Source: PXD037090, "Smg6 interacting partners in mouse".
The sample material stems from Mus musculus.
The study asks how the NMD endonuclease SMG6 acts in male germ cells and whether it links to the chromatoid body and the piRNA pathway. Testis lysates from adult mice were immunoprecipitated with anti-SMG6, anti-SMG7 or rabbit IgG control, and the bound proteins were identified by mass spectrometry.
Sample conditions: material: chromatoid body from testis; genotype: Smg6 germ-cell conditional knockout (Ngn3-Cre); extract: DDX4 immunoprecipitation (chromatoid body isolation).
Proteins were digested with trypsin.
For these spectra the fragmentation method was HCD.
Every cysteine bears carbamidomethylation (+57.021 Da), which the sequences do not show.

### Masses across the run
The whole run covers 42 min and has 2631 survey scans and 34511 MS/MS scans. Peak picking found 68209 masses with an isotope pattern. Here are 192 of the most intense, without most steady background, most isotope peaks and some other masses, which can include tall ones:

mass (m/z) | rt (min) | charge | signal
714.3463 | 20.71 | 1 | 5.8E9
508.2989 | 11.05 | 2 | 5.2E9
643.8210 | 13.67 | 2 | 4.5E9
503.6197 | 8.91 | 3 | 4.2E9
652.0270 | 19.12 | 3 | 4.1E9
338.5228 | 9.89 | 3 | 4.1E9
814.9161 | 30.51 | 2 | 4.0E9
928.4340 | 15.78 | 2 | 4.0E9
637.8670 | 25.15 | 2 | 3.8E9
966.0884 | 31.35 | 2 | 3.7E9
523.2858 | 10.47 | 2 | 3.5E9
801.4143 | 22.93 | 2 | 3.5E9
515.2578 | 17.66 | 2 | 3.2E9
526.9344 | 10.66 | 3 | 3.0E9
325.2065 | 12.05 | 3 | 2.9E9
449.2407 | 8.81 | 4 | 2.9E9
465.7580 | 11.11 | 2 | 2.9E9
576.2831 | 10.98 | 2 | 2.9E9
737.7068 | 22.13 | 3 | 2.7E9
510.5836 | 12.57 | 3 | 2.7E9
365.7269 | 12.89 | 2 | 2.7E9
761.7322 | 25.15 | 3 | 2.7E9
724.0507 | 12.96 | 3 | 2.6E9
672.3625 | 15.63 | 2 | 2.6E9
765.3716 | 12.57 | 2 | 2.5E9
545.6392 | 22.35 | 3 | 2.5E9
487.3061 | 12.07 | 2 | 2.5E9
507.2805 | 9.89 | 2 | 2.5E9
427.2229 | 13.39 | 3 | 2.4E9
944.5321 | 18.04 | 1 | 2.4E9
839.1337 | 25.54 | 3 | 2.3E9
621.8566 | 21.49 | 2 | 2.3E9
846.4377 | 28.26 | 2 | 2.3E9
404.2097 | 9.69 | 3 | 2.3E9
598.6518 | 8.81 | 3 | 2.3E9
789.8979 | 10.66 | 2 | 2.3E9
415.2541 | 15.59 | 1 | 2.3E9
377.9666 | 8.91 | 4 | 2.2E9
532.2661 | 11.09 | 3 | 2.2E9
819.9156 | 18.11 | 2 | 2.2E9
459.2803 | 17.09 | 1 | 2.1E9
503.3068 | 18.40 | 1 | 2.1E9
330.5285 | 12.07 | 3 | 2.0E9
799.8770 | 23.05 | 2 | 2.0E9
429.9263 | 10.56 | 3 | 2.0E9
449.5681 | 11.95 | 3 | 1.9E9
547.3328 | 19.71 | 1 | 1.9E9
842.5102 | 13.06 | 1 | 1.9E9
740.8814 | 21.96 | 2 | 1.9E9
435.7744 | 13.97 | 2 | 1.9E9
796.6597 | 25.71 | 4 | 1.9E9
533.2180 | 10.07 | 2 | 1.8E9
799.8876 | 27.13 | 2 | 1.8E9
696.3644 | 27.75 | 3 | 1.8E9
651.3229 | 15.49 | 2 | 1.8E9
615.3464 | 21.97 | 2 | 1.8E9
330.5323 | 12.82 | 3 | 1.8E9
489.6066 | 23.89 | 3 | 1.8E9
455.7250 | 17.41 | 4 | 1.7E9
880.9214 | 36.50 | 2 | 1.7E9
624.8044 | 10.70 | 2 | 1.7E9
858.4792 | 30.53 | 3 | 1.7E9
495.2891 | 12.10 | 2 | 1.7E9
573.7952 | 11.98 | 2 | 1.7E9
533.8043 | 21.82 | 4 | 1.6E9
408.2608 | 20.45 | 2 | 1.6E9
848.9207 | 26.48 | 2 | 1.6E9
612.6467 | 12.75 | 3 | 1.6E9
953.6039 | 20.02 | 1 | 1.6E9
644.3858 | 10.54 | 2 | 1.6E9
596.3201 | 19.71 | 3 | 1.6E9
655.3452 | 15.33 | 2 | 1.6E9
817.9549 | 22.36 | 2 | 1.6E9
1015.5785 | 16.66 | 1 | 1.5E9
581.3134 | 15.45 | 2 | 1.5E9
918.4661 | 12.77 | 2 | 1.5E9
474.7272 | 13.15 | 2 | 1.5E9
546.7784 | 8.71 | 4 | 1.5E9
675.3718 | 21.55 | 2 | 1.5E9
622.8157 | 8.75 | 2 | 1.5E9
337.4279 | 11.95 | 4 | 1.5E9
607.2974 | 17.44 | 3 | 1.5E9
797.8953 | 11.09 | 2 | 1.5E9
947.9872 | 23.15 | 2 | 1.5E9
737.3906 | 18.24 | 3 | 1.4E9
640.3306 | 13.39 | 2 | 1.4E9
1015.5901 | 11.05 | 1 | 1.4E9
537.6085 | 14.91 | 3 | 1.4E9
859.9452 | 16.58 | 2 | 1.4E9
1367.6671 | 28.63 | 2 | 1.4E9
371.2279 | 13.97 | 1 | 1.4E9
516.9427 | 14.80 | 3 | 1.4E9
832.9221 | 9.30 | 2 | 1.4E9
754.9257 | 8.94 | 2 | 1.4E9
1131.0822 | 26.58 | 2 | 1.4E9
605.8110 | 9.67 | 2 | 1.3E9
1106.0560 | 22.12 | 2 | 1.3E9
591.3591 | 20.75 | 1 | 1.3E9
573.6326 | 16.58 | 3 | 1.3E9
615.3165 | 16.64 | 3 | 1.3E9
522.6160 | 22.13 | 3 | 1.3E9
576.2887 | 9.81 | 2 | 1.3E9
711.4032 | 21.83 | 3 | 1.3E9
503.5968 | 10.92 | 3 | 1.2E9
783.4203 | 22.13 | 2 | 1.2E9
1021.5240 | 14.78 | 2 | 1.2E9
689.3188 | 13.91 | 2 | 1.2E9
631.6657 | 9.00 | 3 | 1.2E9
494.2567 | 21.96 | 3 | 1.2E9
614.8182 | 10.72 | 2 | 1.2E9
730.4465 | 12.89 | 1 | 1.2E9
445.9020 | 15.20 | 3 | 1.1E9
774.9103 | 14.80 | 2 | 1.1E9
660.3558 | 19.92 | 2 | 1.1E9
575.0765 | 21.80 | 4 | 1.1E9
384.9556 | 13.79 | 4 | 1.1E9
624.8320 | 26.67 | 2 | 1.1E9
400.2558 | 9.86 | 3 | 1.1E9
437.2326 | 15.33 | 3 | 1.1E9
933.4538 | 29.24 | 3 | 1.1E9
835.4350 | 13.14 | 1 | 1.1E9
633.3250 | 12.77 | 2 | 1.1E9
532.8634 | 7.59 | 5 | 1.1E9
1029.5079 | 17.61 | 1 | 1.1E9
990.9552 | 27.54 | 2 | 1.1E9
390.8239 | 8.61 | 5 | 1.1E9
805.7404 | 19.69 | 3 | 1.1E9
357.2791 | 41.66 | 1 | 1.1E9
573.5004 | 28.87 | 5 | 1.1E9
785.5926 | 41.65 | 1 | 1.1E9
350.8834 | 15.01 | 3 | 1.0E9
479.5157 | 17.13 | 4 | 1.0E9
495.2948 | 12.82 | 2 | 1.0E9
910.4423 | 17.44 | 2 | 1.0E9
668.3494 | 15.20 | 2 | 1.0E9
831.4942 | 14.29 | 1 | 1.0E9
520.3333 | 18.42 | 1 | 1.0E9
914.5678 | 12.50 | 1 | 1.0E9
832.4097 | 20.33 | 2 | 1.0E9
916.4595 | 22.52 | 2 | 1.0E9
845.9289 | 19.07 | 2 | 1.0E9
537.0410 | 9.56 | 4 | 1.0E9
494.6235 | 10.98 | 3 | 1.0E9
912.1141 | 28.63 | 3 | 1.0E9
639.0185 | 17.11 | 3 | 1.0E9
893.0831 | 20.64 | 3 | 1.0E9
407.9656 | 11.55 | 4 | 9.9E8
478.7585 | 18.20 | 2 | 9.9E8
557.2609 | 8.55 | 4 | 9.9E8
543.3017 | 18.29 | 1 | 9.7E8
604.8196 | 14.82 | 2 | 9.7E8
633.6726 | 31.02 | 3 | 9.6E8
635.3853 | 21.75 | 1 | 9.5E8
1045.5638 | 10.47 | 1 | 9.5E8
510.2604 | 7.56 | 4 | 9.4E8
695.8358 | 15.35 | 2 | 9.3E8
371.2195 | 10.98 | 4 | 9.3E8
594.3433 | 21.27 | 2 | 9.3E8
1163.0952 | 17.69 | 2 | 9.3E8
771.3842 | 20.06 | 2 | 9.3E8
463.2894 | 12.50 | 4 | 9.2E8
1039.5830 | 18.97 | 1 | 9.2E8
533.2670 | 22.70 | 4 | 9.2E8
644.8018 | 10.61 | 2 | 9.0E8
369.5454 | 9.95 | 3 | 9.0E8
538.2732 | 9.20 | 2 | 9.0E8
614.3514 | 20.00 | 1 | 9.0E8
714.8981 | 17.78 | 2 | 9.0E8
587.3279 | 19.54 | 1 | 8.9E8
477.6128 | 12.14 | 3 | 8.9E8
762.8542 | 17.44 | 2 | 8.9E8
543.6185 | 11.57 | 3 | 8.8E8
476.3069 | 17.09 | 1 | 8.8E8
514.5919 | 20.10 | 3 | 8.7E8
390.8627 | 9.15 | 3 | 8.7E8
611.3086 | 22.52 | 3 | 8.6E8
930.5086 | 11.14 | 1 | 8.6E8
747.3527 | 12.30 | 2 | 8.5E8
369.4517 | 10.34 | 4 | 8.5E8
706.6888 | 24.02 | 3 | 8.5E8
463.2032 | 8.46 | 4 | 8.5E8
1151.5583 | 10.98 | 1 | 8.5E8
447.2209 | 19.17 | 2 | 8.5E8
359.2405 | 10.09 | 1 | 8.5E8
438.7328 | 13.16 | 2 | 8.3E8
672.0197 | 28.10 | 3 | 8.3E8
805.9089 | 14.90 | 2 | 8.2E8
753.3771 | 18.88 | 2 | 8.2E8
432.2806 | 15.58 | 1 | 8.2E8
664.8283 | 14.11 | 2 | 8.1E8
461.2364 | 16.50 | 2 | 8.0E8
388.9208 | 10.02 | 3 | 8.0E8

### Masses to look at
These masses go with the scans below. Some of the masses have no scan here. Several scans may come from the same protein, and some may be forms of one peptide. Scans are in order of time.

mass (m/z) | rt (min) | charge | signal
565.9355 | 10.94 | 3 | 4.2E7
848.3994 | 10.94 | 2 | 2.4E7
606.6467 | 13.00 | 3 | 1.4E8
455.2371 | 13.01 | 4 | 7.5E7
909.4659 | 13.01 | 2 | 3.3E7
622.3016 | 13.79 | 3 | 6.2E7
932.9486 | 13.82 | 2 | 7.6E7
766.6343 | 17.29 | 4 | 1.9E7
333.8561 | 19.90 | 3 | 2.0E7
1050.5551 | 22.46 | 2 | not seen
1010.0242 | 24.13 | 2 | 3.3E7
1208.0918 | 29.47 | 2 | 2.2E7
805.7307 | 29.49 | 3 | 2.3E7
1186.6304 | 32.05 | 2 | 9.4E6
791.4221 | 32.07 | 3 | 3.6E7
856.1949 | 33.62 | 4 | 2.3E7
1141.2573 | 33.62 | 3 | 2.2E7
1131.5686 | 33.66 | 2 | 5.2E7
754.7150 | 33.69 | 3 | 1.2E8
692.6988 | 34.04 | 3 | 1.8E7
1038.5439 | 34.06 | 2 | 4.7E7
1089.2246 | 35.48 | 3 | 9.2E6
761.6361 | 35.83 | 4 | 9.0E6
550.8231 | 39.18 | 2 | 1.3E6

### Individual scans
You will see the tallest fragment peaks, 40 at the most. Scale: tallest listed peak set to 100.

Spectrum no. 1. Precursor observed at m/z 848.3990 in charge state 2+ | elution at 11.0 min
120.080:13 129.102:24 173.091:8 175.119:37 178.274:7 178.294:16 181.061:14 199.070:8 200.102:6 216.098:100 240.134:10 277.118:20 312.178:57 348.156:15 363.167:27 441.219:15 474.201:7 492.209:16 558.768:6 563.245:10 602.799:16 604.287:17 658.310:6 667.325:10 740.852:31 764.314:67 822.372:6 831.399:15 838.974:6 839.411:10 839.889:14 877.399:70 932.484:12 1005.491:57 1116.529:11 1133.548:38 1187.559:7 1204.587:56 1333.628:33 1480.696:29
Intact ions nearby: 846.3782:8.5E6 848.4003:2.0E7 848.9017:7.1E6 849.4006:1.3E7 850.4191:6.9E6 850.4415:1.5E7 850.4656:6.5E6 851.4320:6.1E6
Leading candidate: SQFEAQKICYEHR
Chance of being right: 99%
Lower-ranked matches: none in contention
Ion assignments: 175.119 is y(1) | 312.178 is y(2) | 441.219 is y(3) | 604.287 is y(4) | 764.314 is y(5) | 877.399 is y(6) | 1005.491 is y(7) | 1133.548 is y(8) | 1204.587 is y(9) | 602.799 is y(9) 2+ | 1333.628 is y(10) | 667.325 is y(10) 2+ | 1480.696 is y(11) | 740.852 is y(11) 2+ | 216.098 is b(2) | 363.167 is b(3) | 492.209 is b(4) | 563.245 is b(5) | 932.484 is b(8) | 1116.529 is y(8)-NH3 | 558.768 is y(8)-NH3 2+ | 1187.559 is y(9)-NH3 | 658.310 is y(10)-H2O 2+ | 199.070 is b(2)-NH3 | 474.201 is b(4)-H2O | 839.889 is prec-NH3 2+ | 200.102 is AQ internal | 277.118 is FE internal | 348.156 is FEA internal | 120.080 is immonium F

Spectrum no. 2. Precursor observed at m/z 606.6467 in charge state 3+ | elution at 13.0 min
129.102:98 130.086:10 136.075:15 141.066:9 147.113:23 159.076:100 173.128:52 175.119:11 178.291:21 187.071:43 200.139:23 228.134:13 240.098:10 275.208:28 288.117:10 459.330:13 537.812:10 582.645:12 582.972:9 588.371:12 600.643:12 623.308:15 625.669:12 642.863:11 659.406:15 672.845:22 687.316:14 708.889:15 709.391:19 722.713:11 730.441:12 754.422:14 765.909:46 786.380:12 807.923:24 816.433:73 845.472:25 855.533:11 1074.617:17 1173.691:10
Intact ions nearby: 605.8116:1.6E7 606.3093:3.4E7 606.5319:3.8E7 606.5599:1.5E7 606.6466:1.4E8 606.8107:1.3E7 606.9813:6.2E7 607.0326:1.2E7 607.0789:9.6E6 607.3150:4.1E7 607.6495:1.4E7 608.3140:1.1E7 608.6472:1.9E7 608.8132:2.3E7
Leading candidate: DATNDQVTKDAAEAIKK
Chance of being right: 99%
Lower-ranked matches: none in contention
Ion assignments: 147.113 is y(1) | 275.208 is y(2) | 459.330 is y(4) | 588.371 is y(5) | 659.406 is y(6) | 730.441 is y(7) | 845.472 is y(8) | 1074.617 is y(10) | 537.812 is y(10) 2+ | 1173.691 is y(11) | 708.889 is y(13) 2+ | 765.909 is y(14) 2+ | 816.433 is y(15) 2+ | 187.071 is b(2) | 288.117 is b(3) | 129.102 is y(1)-H2O | 130.086 is y(1)-NH3 | 642.863 is y(12)-NH3 2+ | 807.923 is y(15)-NH3 2+ | 159.076 is a(2) | 600.643 is prec-H2O 3+ | 200.139 is QV-CO internal | 228.134 is QV internal | 709.391 is y(13) 2+ M+1

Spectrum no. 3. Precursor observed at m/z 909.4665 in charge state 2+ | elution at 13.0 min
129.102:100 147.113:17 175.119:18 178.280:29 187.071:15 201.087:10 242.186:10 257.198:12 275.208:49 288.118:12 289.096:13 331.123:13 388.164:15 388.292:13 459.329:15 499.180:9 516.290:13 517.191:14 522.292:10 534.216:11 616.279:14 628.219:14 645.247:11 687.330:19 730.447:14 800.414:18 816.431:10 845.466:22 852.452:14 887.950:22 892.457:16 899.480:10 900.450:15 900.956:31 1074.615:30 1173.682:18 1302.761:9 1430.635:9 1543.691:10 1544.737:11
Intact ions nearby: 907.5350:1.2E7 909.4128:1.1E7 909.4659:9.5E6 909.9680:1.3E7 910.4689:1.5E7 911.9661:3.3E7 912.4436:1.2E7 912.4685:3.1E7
The same neutral mass as scan 2, in a different charge state and at about the same time. Recurring here: that scan's y(1), y(2), y(4), y(7), y(8), y(10), y(11) and y(15) 2+.
Leading candidate: DATNDQVTKDAAEAIKK
Chance of being right: 99%
Lower-ranked matches: none in contention
Ion assignments: 147.113 is y(1) | 275.208 is y(2) | 388.292 is y(3) | 459.329 is y(4) | 730.447 is y(7) | 845.466 is y(8) | 1074.615 is y(10) | 1173.682 is y(11) | 816.431 is y(15) 2+ | 187.071 is b(2) | 288.118 is b(3) | 517.191 is b(5) | 645.247 is b(6) | 1430.635 is b(14) | 129.102 is y(1)-H2O | 257.198 is y(2)-H2O | 499.180 is b(5)-H2O | 628.219 is b(6)-NH3 | 900.450 is prec-H2O 2+ | 900.956 is prec-NH3 2+ | 201.087 is AE internal | 242.186 is IK internal | 331.123 is TND internal

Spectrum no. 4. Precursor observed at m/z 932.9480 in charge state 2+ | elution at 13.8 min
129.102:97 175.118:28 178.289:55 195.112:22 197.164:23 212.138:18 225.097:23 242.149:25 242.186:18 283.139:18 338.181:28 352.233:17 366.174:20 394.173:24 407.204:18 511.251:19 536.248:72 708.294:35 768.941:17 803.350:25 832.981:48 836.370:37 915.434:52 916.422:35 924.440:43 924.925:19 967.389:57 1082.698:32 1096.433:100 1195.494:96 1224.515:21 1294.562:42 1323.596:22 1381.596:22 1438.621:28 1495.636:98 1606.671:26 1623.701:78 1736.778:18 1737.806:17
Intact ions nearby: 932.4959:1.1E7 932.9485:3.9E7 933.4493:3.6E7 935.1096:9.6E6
Leading candidate: KIQGGSVVEMQGDEMTR
Chance of being right: 99%
Lower-ranked matches: none in contention
Ion assignments: 175.118 is y(1) | 407.204 is y(3) | 536.248 is y(4) | 708.294 is y(6) | 967.389 is y(8) | 1096.433 is y(9) | 1195.494 is y(10) | 1294.562 is y(11) | 1381.596 is y(12) | 1438.621 is y(13) | 1495.636 is y(14) | 1623.701 is y(15) | 1736.778 is y(16) | 242.186 is b(2) | 1606.671 is y(15)-NH3 | 803.350 is y(15)-H2O 2+ | 352.233 is b(3)-H2O | 924.440 is prec-NH3 2+ | 242.149 is IQ internal

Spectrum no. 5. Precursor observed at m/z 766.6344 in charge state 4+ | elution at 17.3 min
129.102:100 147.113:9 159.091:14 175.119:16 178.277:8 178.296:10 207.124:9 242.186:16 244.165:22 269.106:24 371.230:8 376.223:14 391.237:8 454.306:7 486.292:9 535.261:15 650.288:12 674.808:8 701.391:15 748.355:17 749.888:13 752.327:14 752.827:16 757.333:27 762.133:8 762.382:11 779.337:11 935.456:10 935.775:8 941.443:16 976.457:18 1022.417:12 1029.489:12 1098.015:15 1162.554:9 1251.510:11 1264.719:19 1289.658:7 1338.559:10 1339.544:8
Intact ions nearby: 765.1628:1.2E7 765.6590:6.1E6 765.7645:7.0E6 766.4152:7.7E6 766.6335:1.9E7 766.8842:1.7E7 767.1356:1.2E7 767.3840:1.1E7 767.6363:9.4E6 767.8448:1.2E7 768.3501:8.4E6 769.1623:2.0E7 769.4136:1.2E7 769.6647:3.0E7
Leading candidate: LKEELEKHGVQILAHSTQNEEDSSWR
Chance of being right: 90%
Lower-ranked matches: none in contention
Ion assignments: 175.119 is y(1) | 535.261 is y(4) | 650.288 is y(5) | 779.337 is y(6) | 1022.417 is y(8) | 1251.510 is y(10) | 1338.559 is y(11) | 941.443 is y(24) 3+ | 242.186 is b(2) | 371.230 is b(3) | 762.133 is prec-H2O 4+ | 762.382 is prec-NH3 4+ | 454.306 is VQIL internal | 159.091 is immonium W

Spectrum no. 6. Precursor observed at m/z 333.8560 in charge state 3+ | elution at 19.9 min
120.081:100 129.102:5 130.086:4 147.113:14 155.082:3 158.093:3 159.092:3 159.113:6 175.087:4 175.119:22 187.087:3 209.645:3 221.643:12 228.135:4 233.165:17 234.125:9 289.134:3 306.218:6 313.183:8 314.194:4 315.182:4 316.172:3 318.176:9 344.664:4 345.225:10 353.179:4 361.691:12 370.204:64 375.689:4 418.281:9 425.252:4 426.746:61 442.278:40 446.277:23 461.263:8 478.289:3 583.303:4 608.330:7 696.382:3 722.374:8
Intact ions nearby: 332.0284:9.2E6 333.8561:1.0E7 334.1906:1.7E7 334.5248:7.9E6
Leading candidate: FINFFRR
Chance of being right: 99%
Lower-ranked matches: none in contention
Ion assignments: 175.119 is y(1) | 478.289 is y(3) | 313.183 is y(4) 2+ | 370.204 is y(5) 2+ | 426.746 is y(6) 2+ | 158.093 is y(1)-NH3 | 314.194 is y(2)-NH3 | 461.263 is y(3)-NH3 | 608.330 is y(4)-NH3 | 722.374 is y(5)-NH3 | 361.691 is y(5)-NH3 2+ | 233.165 is a(2) | 228.135 is IN internal | 120.081 is immonium F

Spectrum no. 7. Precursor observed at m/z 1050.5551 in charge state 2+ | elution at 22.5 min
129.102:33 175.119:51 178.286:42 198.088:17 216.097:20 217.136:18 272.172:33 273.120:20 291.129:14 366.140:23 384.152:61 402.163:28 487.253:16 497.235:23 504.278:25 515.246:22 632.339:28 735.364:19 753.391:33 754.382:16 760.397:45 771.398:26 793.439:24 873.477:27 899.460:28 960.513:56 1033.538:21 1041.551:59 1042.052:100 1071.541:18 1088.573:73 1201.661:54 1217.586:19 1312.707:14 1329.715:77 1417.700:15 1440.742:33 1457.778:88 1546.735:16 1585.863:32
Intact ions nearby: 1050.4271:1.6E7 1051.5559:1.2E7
Leading candidate: EGSQLKQQIQSIQQSIER
Chance of being right: 99%
Lower-ranked matches: none in contention
Ion assignments: 175.119 is y(1) | 504.278 is y(4) | 632.339 is y(5) | 760.397 is y(6) | 873.477 is y(7) | 960.513 is y(8) | 1088.573 is y(9) | 1201.661 is y(10) | 1329.715 is y(11) | 1457.778 is y(12) | 1585.863 is y(13) | 793.439 is y(13) 2+ | 402.163 is b(4) | 515.246 is b(5) | 771.398 is b(7) | 899.460 is b(8) | 487.253 is y(4)-NH3 | 1071.541 is y(9)-NH3 | 1440.742 is y(12)-NH3 | 384.152 is b(4)-H2O | 497.235 is b(5)-H2O | 753.391 is b(7)-H2O | 1041.551 is prec-H2O 2+ | 1042.052 is prec-NH3 2+ | 198.088 is SQ-H2O internal | 216.097 is SQ internal | 273.120 is GSQ internal

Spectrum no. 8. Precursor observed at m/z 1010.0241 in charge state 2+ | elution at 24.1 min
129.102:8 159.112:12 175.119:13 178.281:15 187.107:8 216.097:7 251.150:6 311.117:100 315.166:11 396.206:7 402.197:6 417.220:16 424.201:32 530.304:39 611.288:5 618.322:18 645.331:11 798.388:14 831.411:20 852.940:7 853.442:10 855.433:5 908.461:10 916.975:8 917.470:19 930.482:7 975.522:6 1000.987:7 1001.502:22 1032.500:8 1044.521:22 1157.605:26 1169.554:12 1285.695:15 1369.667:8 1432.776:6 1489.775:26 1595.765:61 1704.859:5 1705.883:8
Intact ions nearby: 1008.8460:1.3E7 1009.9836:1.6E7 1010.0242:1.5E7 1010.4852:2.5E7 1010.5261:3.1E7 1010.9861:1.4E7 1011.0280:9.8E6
Leading candidate: SVQSQGFKLNVWDIGGQR
Chance of being right: 99%
Lower-ranked matches: none in contention
Ion assignments: 175.119 is y(1) | 417.220 is y(4) | 530.304 is y(5) | 645.331 is y(6) | 831.411 is y(7) | 930.482 is y(8) | 1044.521 is y(9) | 1157.605 is y(10) | 1285.695 is y(11) | 1432.776 is y(12) | 1489.775 is y(13) | 1704.859 is y(15) | 852.940 is y(15) 2+ | 916.975 is y(16) 2+ | 187.107 is b(2) | 315.166 is b(3) | 402.197 is b(4) | 975.522 is b(9) | 908.461 is y(16)-NH3 2+ | 159.112 is a(2) | 1001.502 is prec-NH3 2+ | 216.097 is QS internal | 853.442 is y(15) 2+ M+1

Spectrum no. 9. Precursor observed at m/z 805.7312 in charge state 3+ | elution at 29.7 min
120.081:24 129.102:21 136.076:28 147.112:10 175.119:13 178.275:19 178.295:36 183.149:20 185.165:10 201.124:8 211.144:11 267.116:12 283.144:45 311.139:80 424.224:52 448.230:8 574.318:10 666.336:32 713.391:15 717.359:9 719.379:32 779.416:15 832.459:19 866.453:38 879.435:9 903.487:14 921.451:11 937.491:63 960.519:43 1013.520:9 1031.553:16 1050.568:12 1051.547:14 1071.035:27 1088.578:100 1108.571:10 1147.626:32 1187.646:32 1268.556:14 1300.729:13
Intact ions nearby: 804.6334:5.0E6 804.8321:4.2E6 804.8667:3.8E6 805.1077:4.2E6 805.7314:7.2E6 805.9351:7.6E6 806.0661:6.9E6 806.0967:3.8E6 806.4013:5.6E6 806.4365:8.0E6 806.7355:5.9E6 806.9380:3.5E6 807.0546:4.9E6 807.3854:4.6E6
Leading candidate: MYQKGQETSTNPIASIFAWSR
Chance of being right: 90%
Lower-ranked matches: none in contention
Ion assignments: 175.119 is y(1) | 448.230 is y(3) | 666.336 is y(5) | 779.416 is y(6) | 866.453 is y(7) | 937.491 is y(8) | 1050.568 is y(9) | 1147.626 is y(10) | 574.318 is y(10) 2+ | 1268.556 is b(11) | 267.116 is a(2) | 120.081 is immonium F | 136.076 is immonium Y

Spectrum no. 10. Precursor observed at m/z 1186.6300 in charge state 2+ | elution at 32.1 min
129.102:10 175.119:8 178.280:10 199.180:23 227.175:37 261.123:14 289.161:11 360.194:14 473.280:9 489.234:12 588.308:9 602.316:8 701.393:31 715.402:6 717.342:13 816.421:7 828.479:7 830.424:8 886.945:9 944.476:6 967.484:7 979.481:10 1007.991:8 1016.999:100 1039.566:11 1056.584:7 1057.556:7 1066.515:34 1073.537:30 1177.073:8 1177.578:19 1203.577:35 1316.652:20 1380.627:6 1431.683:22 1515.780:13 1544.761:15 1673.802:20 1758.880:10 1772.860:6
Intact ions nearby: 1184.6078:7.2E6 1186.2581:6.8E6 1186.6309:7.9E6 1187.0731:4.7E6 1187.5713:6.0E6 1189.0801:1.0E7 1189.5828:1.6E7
Leading candidate: LILPYVELDLHSYDLGIENR
Chance of being right: 99%
Lower-ranked matches: none in contention
Ion assignments: 175.119 is y(1) | 289.161 is y(2) | 588.308 is y(5) | 701.393 is y(6) | 816.421 is y(7) | 979.481 is y(8) | 1066.515 is y(9) | 1203.577 is y(10) | 1316.652 is y(11) | 1431.683 is y(12) | 1544.761 is y(13) | 1673.802 is y(14) | 1772.860 is y(15) | 886.945 is y(15) 2+ | 1016.999 is y(17) 2+ | 1073.537 is y(18) 2+ | 227.175 is b(2) | 828.479 is b(7) | 1056.584 is b(9) | 1007.991 is y(17)-H2O 2+ | 199.180 is a(2) | 261.123 is PY internal | 360.194 is PYV internal | 489.234 is PYVE internal | 602.316 is PYVEL internal | 717.342 is PYVELD internal

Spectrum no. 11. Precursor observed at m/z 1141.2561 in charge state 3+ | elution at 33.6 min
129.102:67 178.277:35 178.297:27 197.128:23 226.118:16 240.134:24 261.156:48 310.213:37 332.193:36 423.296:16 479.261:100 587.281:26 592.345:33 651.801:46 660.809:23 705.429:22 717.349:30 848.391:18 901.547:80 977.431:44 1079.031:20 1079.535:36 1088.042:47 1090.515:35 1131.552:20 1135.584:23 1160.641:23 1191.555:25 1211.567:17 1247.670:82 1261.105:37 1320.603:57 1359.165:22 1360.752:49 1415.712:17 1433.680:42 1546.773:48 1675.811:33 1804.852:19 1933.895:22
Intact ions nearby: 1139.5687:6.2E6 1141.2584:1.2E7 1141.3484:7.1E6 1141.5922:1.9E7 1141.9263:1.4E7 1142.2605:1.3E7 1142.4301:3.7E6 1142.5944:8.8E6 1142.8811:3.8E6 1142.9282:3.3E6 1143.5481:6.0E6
Leading candidate: RFEETGQELTELLEEEKLSCVPVLIFANK
Chance of being right: 99%
Lower-ranked matches: none in contention
Ion assignments: 261.156 is y(2) | 332.193 is y(3) | 479.261 is y(4) | 240.134 is y(4) 2+ | 592.345 is y(5) | 705.429 is y(6) | 901.547 is y(8) | 1160.641 is y(10) | 1247.670 is y(11) | 1360.752 is y(12) | 848.391 is b(7) | 977.431 is b(8) | 1090.515 is b(9) | 1191.555 is b(10) | 1320.603 is b(11) | 660.809 is b(11) 2+ | 1433.680 is b(12) | 717.349 is b(12) 2+ | 1546.773 is b(13) | 1675.811 is b(14) | 1804.852 is b(15) | 1933.895 is b(16) | 1088.042 is b(18) 2+ | 1131.552 is b(19) 2+ | 1211.567 is b(20) 2+ | 1261.105 is b(21) 2+ | 1359.165 is b(23) 2+ | 1415.712 is b(24) 2+ | 129.102 is y(1)-H2O | 587.281 is b(10)-H2O 2+ | 651.801 is b(11)-H2O 2+ | 1079.031 is b(18)-H2O 2+ | 1079.535 is b(18)-NH3 2+ | 1135.584 is prec-NH3 3+ | 197.128 is VP internal | 310.213 is PVL internal | 423.296 is PVLI internal

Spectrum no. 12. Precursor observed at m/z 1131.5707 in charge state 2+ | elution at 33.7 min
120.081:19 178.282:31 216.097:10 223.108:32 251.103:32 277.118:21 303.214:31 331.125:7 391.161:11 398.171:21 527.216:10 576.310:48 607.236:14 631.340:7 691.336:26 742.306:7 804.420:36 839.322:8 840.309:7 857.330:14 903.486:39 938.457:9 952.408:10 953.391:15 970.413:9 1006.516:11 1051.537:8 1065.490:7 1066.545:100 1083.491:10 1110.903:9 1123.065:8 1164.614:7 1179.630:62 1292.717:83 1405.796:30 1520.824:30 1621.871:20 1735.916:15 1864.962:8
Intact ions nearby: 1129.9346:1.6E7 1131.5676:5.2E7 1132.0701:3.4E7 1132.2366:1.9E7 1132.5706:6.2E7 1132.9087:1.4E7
Leading candidate: SYFENTDILIYVIDSADRK
Chance of being right: 99%
Lower-ranked matches: none in contention
Ion assignments: 303.214 is y(2) | 576.310 is y(5) | 691.336 is y(6) | 804.420 is y(7) | 903.486 is y(8) | 1066.545 is y(9) | 1179.630 is y(10) | 1292.717 is y(11) | 1405.796 is y(12) | 1520.824 is y(13) | 1621.871 is y(14) | 1735.916 is y(15) | 1864.962 is y(16) | 1006.516 is y(17) 2+ | 251.103 is b(2) | 398.171 is b(3) | 527.216 is b(4) | 742.306 is b(6) | 857.330 is b(7) | 970.413 is b(8) | 1083.491 is b(9) | 839.322 is b(7)-H2O | 840.309 is b(7)-NH3 | 952.408 is b(8)-H2O | 953.391 is b(8)-NH3 | 1065.490 is b(9)-H2O | 223.108 is a(2) | 1123.065 is prec-NH3 2+ | 216.097 is NT internal | 277.118 is FE internal | 331.125 is NTD internal | 391.161 is FEN internal | 120.081 is immonium F

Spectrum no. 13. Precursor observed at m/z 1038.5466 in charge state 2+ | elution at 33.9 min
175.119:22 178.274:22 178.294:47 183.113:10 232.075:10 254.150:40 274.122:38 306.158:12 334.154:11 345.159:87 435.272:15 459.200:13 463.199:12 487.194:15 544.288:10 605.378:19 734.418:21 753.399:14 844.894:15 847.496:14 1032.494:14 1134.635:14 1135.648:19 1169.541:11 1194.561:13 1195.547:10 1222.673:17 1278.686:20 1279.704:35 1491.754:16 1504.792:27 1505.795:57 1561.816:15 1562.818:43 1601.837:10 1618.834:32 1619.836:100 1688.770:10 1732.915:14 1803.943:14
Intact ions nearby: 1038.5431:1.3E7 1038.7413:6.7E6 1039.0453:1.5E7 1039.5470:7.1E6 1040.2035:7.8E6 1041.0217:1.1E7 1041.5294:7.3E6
Leading candidate: LCALGGPEGSSSLIEGLFLR
Chance of being right: 99%
Lower-ranked matches: none in contention
Ion assignments: 175.119 is y(1) | 435.272 is y(3) | 605.378 is y(5) | 734.418 is y(6) | 847.496 is y(7) | 1134.635 is y(10) | 1278.686 is y(12) | 1504.792 is y(14) | 1561.816 is y(15) | 1618.834 is y(16) | 274.122 is b(2) | 345.159 is b(3) | 1601.837 is y(16)-NH3 | 1135.648 is y(10) M+1

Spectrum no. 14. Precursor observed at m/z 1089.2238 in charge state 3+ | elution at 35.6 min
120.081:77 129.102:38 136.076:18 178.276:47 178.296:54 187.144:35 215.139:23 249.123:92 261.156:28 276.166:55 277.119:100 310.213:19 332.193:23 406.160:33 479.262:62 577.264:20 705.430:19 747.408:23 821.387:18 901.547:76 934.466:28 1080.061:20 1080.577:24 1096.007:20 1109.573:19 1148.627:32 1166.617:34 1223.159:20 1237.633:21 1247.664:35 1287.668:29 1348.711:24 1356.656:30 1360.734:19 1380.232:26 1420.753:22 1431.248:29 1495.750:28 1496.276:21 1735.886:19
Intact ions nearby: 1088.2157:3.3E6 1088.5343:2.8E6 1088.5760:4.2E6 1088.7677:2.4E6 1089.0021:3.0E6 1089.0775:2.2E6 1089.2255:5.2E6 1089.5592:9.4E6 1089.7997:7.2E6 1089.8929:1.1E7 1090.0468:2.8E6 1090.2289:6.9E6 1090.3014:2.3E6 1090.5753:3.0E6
Compared with scan 11, this peptide measures about 156.10 Da lighter. Recurring here: that scan's y(2), y(3), y(4), y(6), y(8) and y(11).
Leading candidate: FEETGQELTELLEEEKLSCVPVLIFANK
Chance of being right: 90%
Lower-ranked matches: none in contention
Ion assignments: 261.156 is y(2) | 332.193 is y(3) | 479.262 is y(4) | 705.430 is y(6) | 901.547 is y(8) | 1247.664 is y(11) | 1166.617 is y(20) 2+ | 1223.159 is y(21) 2+ | 1380.232 is y(24) 2+ | 277.119 is b(2) | 406.160 is b(3) | 129.102 is y(1)-H2O | 249.123 is a(2) | 187.144 is LT-CO internal | 215.139 is LT internal | 310.213 is PVL internal | 120.081 is immonium F

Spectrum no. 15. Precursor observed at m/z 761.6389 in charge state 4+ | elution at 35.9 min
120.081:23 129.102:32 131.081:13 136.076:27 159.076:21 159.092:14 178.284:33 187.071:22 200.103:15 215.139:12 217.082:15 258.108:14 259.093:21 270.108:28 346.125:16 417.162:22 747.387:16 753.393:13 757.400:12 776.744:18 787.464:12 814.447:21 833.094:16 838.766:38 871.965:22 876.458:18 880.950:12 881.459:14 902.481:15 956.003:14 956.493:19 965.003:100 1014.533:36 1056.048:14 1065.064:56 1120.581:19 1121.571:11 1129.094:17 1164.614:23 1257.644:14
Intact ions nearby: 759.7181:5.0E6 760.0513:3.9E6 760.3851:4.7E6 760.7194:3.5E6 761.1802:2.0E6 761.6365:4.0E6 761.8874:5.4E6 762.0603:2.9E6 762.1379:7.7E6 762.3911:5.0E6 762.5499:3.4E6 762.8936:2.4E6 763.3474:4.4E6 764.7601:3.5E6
Leading candidate: ASEELGEAQTVWDNLQKELDLLREEK
Chance of being right: 90%
Lower-ranked matches: none in contention
Ion assignments: 787.464 is y(6) | 902.481 is y(7) | 814.447 is y(13) 2+ | 871.965 is y(14) 2+ | 965.003 is y(15) 2+ | 1014.533 is y(16) 2+ | 1065.064 is y(17) 2+ | 1129.094 is y(18) 2+ | 1164.614 is y(19) 2+ | 776.744 is y(19) 3+ | 1257.644 is y(21) 2+ | 838.766 is y(21) 3+ | 876.458 is y(22) 3+ | 159.076 is b(2) | 417.162 is b(4) | 129.102 is y(1)-H2O | 956.003 is y(15)-H2O 2+ | 956.493 is y(15)-NH3 2+ | 1056.048 is y(17)-H2O 2+ | 1120.581 is y(18)-NH3 2+ | 270.108 is b(3)-H2O | 131.081 is a(2) | 187.071 is GE internal | 200.103 is AQ internal | 217.082 is SE internal | 258.108 is GEA internal | 259.093 is EE internal | 346.125 is SEE internal | 159.092 is immonium W

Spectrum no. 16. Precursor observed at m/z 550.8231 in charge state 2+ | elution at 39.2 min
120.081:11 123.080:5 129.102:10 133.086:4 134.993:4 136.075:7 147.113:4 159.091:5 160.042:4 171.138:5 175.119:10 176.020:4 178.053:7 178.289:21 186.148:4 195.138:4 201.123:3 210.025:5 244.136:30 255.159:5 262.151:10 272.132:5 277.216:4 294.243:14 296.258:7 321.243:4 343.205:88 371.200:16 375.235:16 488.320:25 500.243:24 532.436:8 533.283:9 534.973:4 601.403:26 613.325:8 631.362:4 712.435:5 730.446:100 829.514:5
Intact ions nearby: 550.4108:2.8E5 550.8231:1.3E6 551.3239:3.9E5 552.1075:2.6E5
Leading candidate: RDLDLLSLR
Chance of being right: 98%
Lower-ranked matches: none in contention
Ion assignments: 175.119 is y(1) | 375.235 is y(3) | 488.320 is y(4) | 601.403 is y(5) | 829.514 is y(7) | 272.132 is b(2) | 500.243 is b(4) | 613.325 is b(5) | 244.136 is a(2)

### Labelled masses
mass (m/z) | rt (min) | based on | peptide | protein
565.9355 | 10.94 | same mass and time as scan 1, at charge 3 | SQFEAQKICYEHR | Idh1
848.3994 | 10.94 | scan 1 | SQFEAQKICYEHR | Idh1
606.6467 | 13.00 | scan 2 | DATNDQVTKDAAEAIKK | Idh1
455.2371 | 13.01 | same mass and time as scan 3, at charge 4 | DATNDQVTKDAAEAIKK | Idh1
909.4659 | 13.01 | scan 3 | DATNDQVTKDAAEAIKK | Idh1
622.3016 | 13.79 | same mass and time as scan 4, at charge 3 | KIQGGSVVEMQGDEMTR | Idh1
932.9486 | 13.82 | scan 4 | KIQGGSVVEMQGDEMTR | Idh1
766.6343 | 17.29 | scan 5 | LKEELEKHGVQILAHSTQNEEDSSWR | Syce1
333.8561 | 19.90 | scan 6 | FINFFRR | Aars1
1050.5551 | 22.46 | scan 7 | EGSQLKQQIQSIQQSIER | Snu13
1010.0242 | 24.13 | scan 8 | SVQSQGFKLNVWDIGGQR | Arl3
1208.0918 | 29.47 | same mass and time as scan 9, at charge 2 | MYQKGQETSTNPIASIFAWSR | Idh1
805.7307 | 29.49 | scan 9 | MYQKGQETSTNPIASIFAWSR | Idh1
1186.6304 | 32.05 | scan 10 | LILPYVELDLHSYDLGIENR | Idh1
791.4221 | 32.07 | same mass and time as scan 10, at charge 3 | LILPYVELDLHSYDLGIENR | Idh1
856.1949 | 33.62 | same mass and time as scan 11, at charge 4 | RFEETGQELTELLEEEKLSCVPVLIFANK | Arl3
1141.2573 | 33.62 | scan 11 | RFEETGQELTELLEEEKLSCVPVLIFANK | Arl3
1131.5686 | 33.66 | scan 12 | SYFENTDILIYVIDSADRK | Arl3
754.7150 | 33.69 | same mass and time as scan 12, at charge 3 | SYFENTDILIYVIDSADRK | Arl3
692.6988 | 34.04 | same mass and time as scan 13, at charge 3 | LCALGGPEGSSSLIEGLFLR | Syce1
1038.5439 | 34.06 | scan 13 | LCALGGPEGSSSLIEGLFLR | Syce1
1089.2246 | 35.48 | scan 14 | FEETGQELTELLEEEKLSCVPVLIFANK | Arl3
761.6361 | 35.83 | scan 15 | ASEELGEAQTVWDNLQKELDLLREEK | Syce1
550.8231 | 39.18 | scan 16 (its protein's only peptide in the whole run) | RDLDLLSLR | Envelope protein (Q3UZF4) (rests on one peptide)

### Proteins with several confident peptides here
- Scans 1, 2, 3, 4, 9 and 10: 5 peptides of Isocitrate dehydrogenase [NADP] cytoplasmic (Idh1, O88844). These scans cover residues 4-20, 30-66, 237-249 and 318-338 of its 414 residues.
- Scans 5, 13 and 15: 3 peptides of Synaptonemal complex central element protein 1 (Syce1, Q9D495). These scans cover residues 72-97, 215-234 and 280-305 of its 329 residues.
- Scans 8, 11, 12 and 14: 4 peptides of ADP-ribosylation factor-like protein 3 (Arl3, Q9WUL7). These scans cover residues 55-72 and 80-127 of its 182 residues.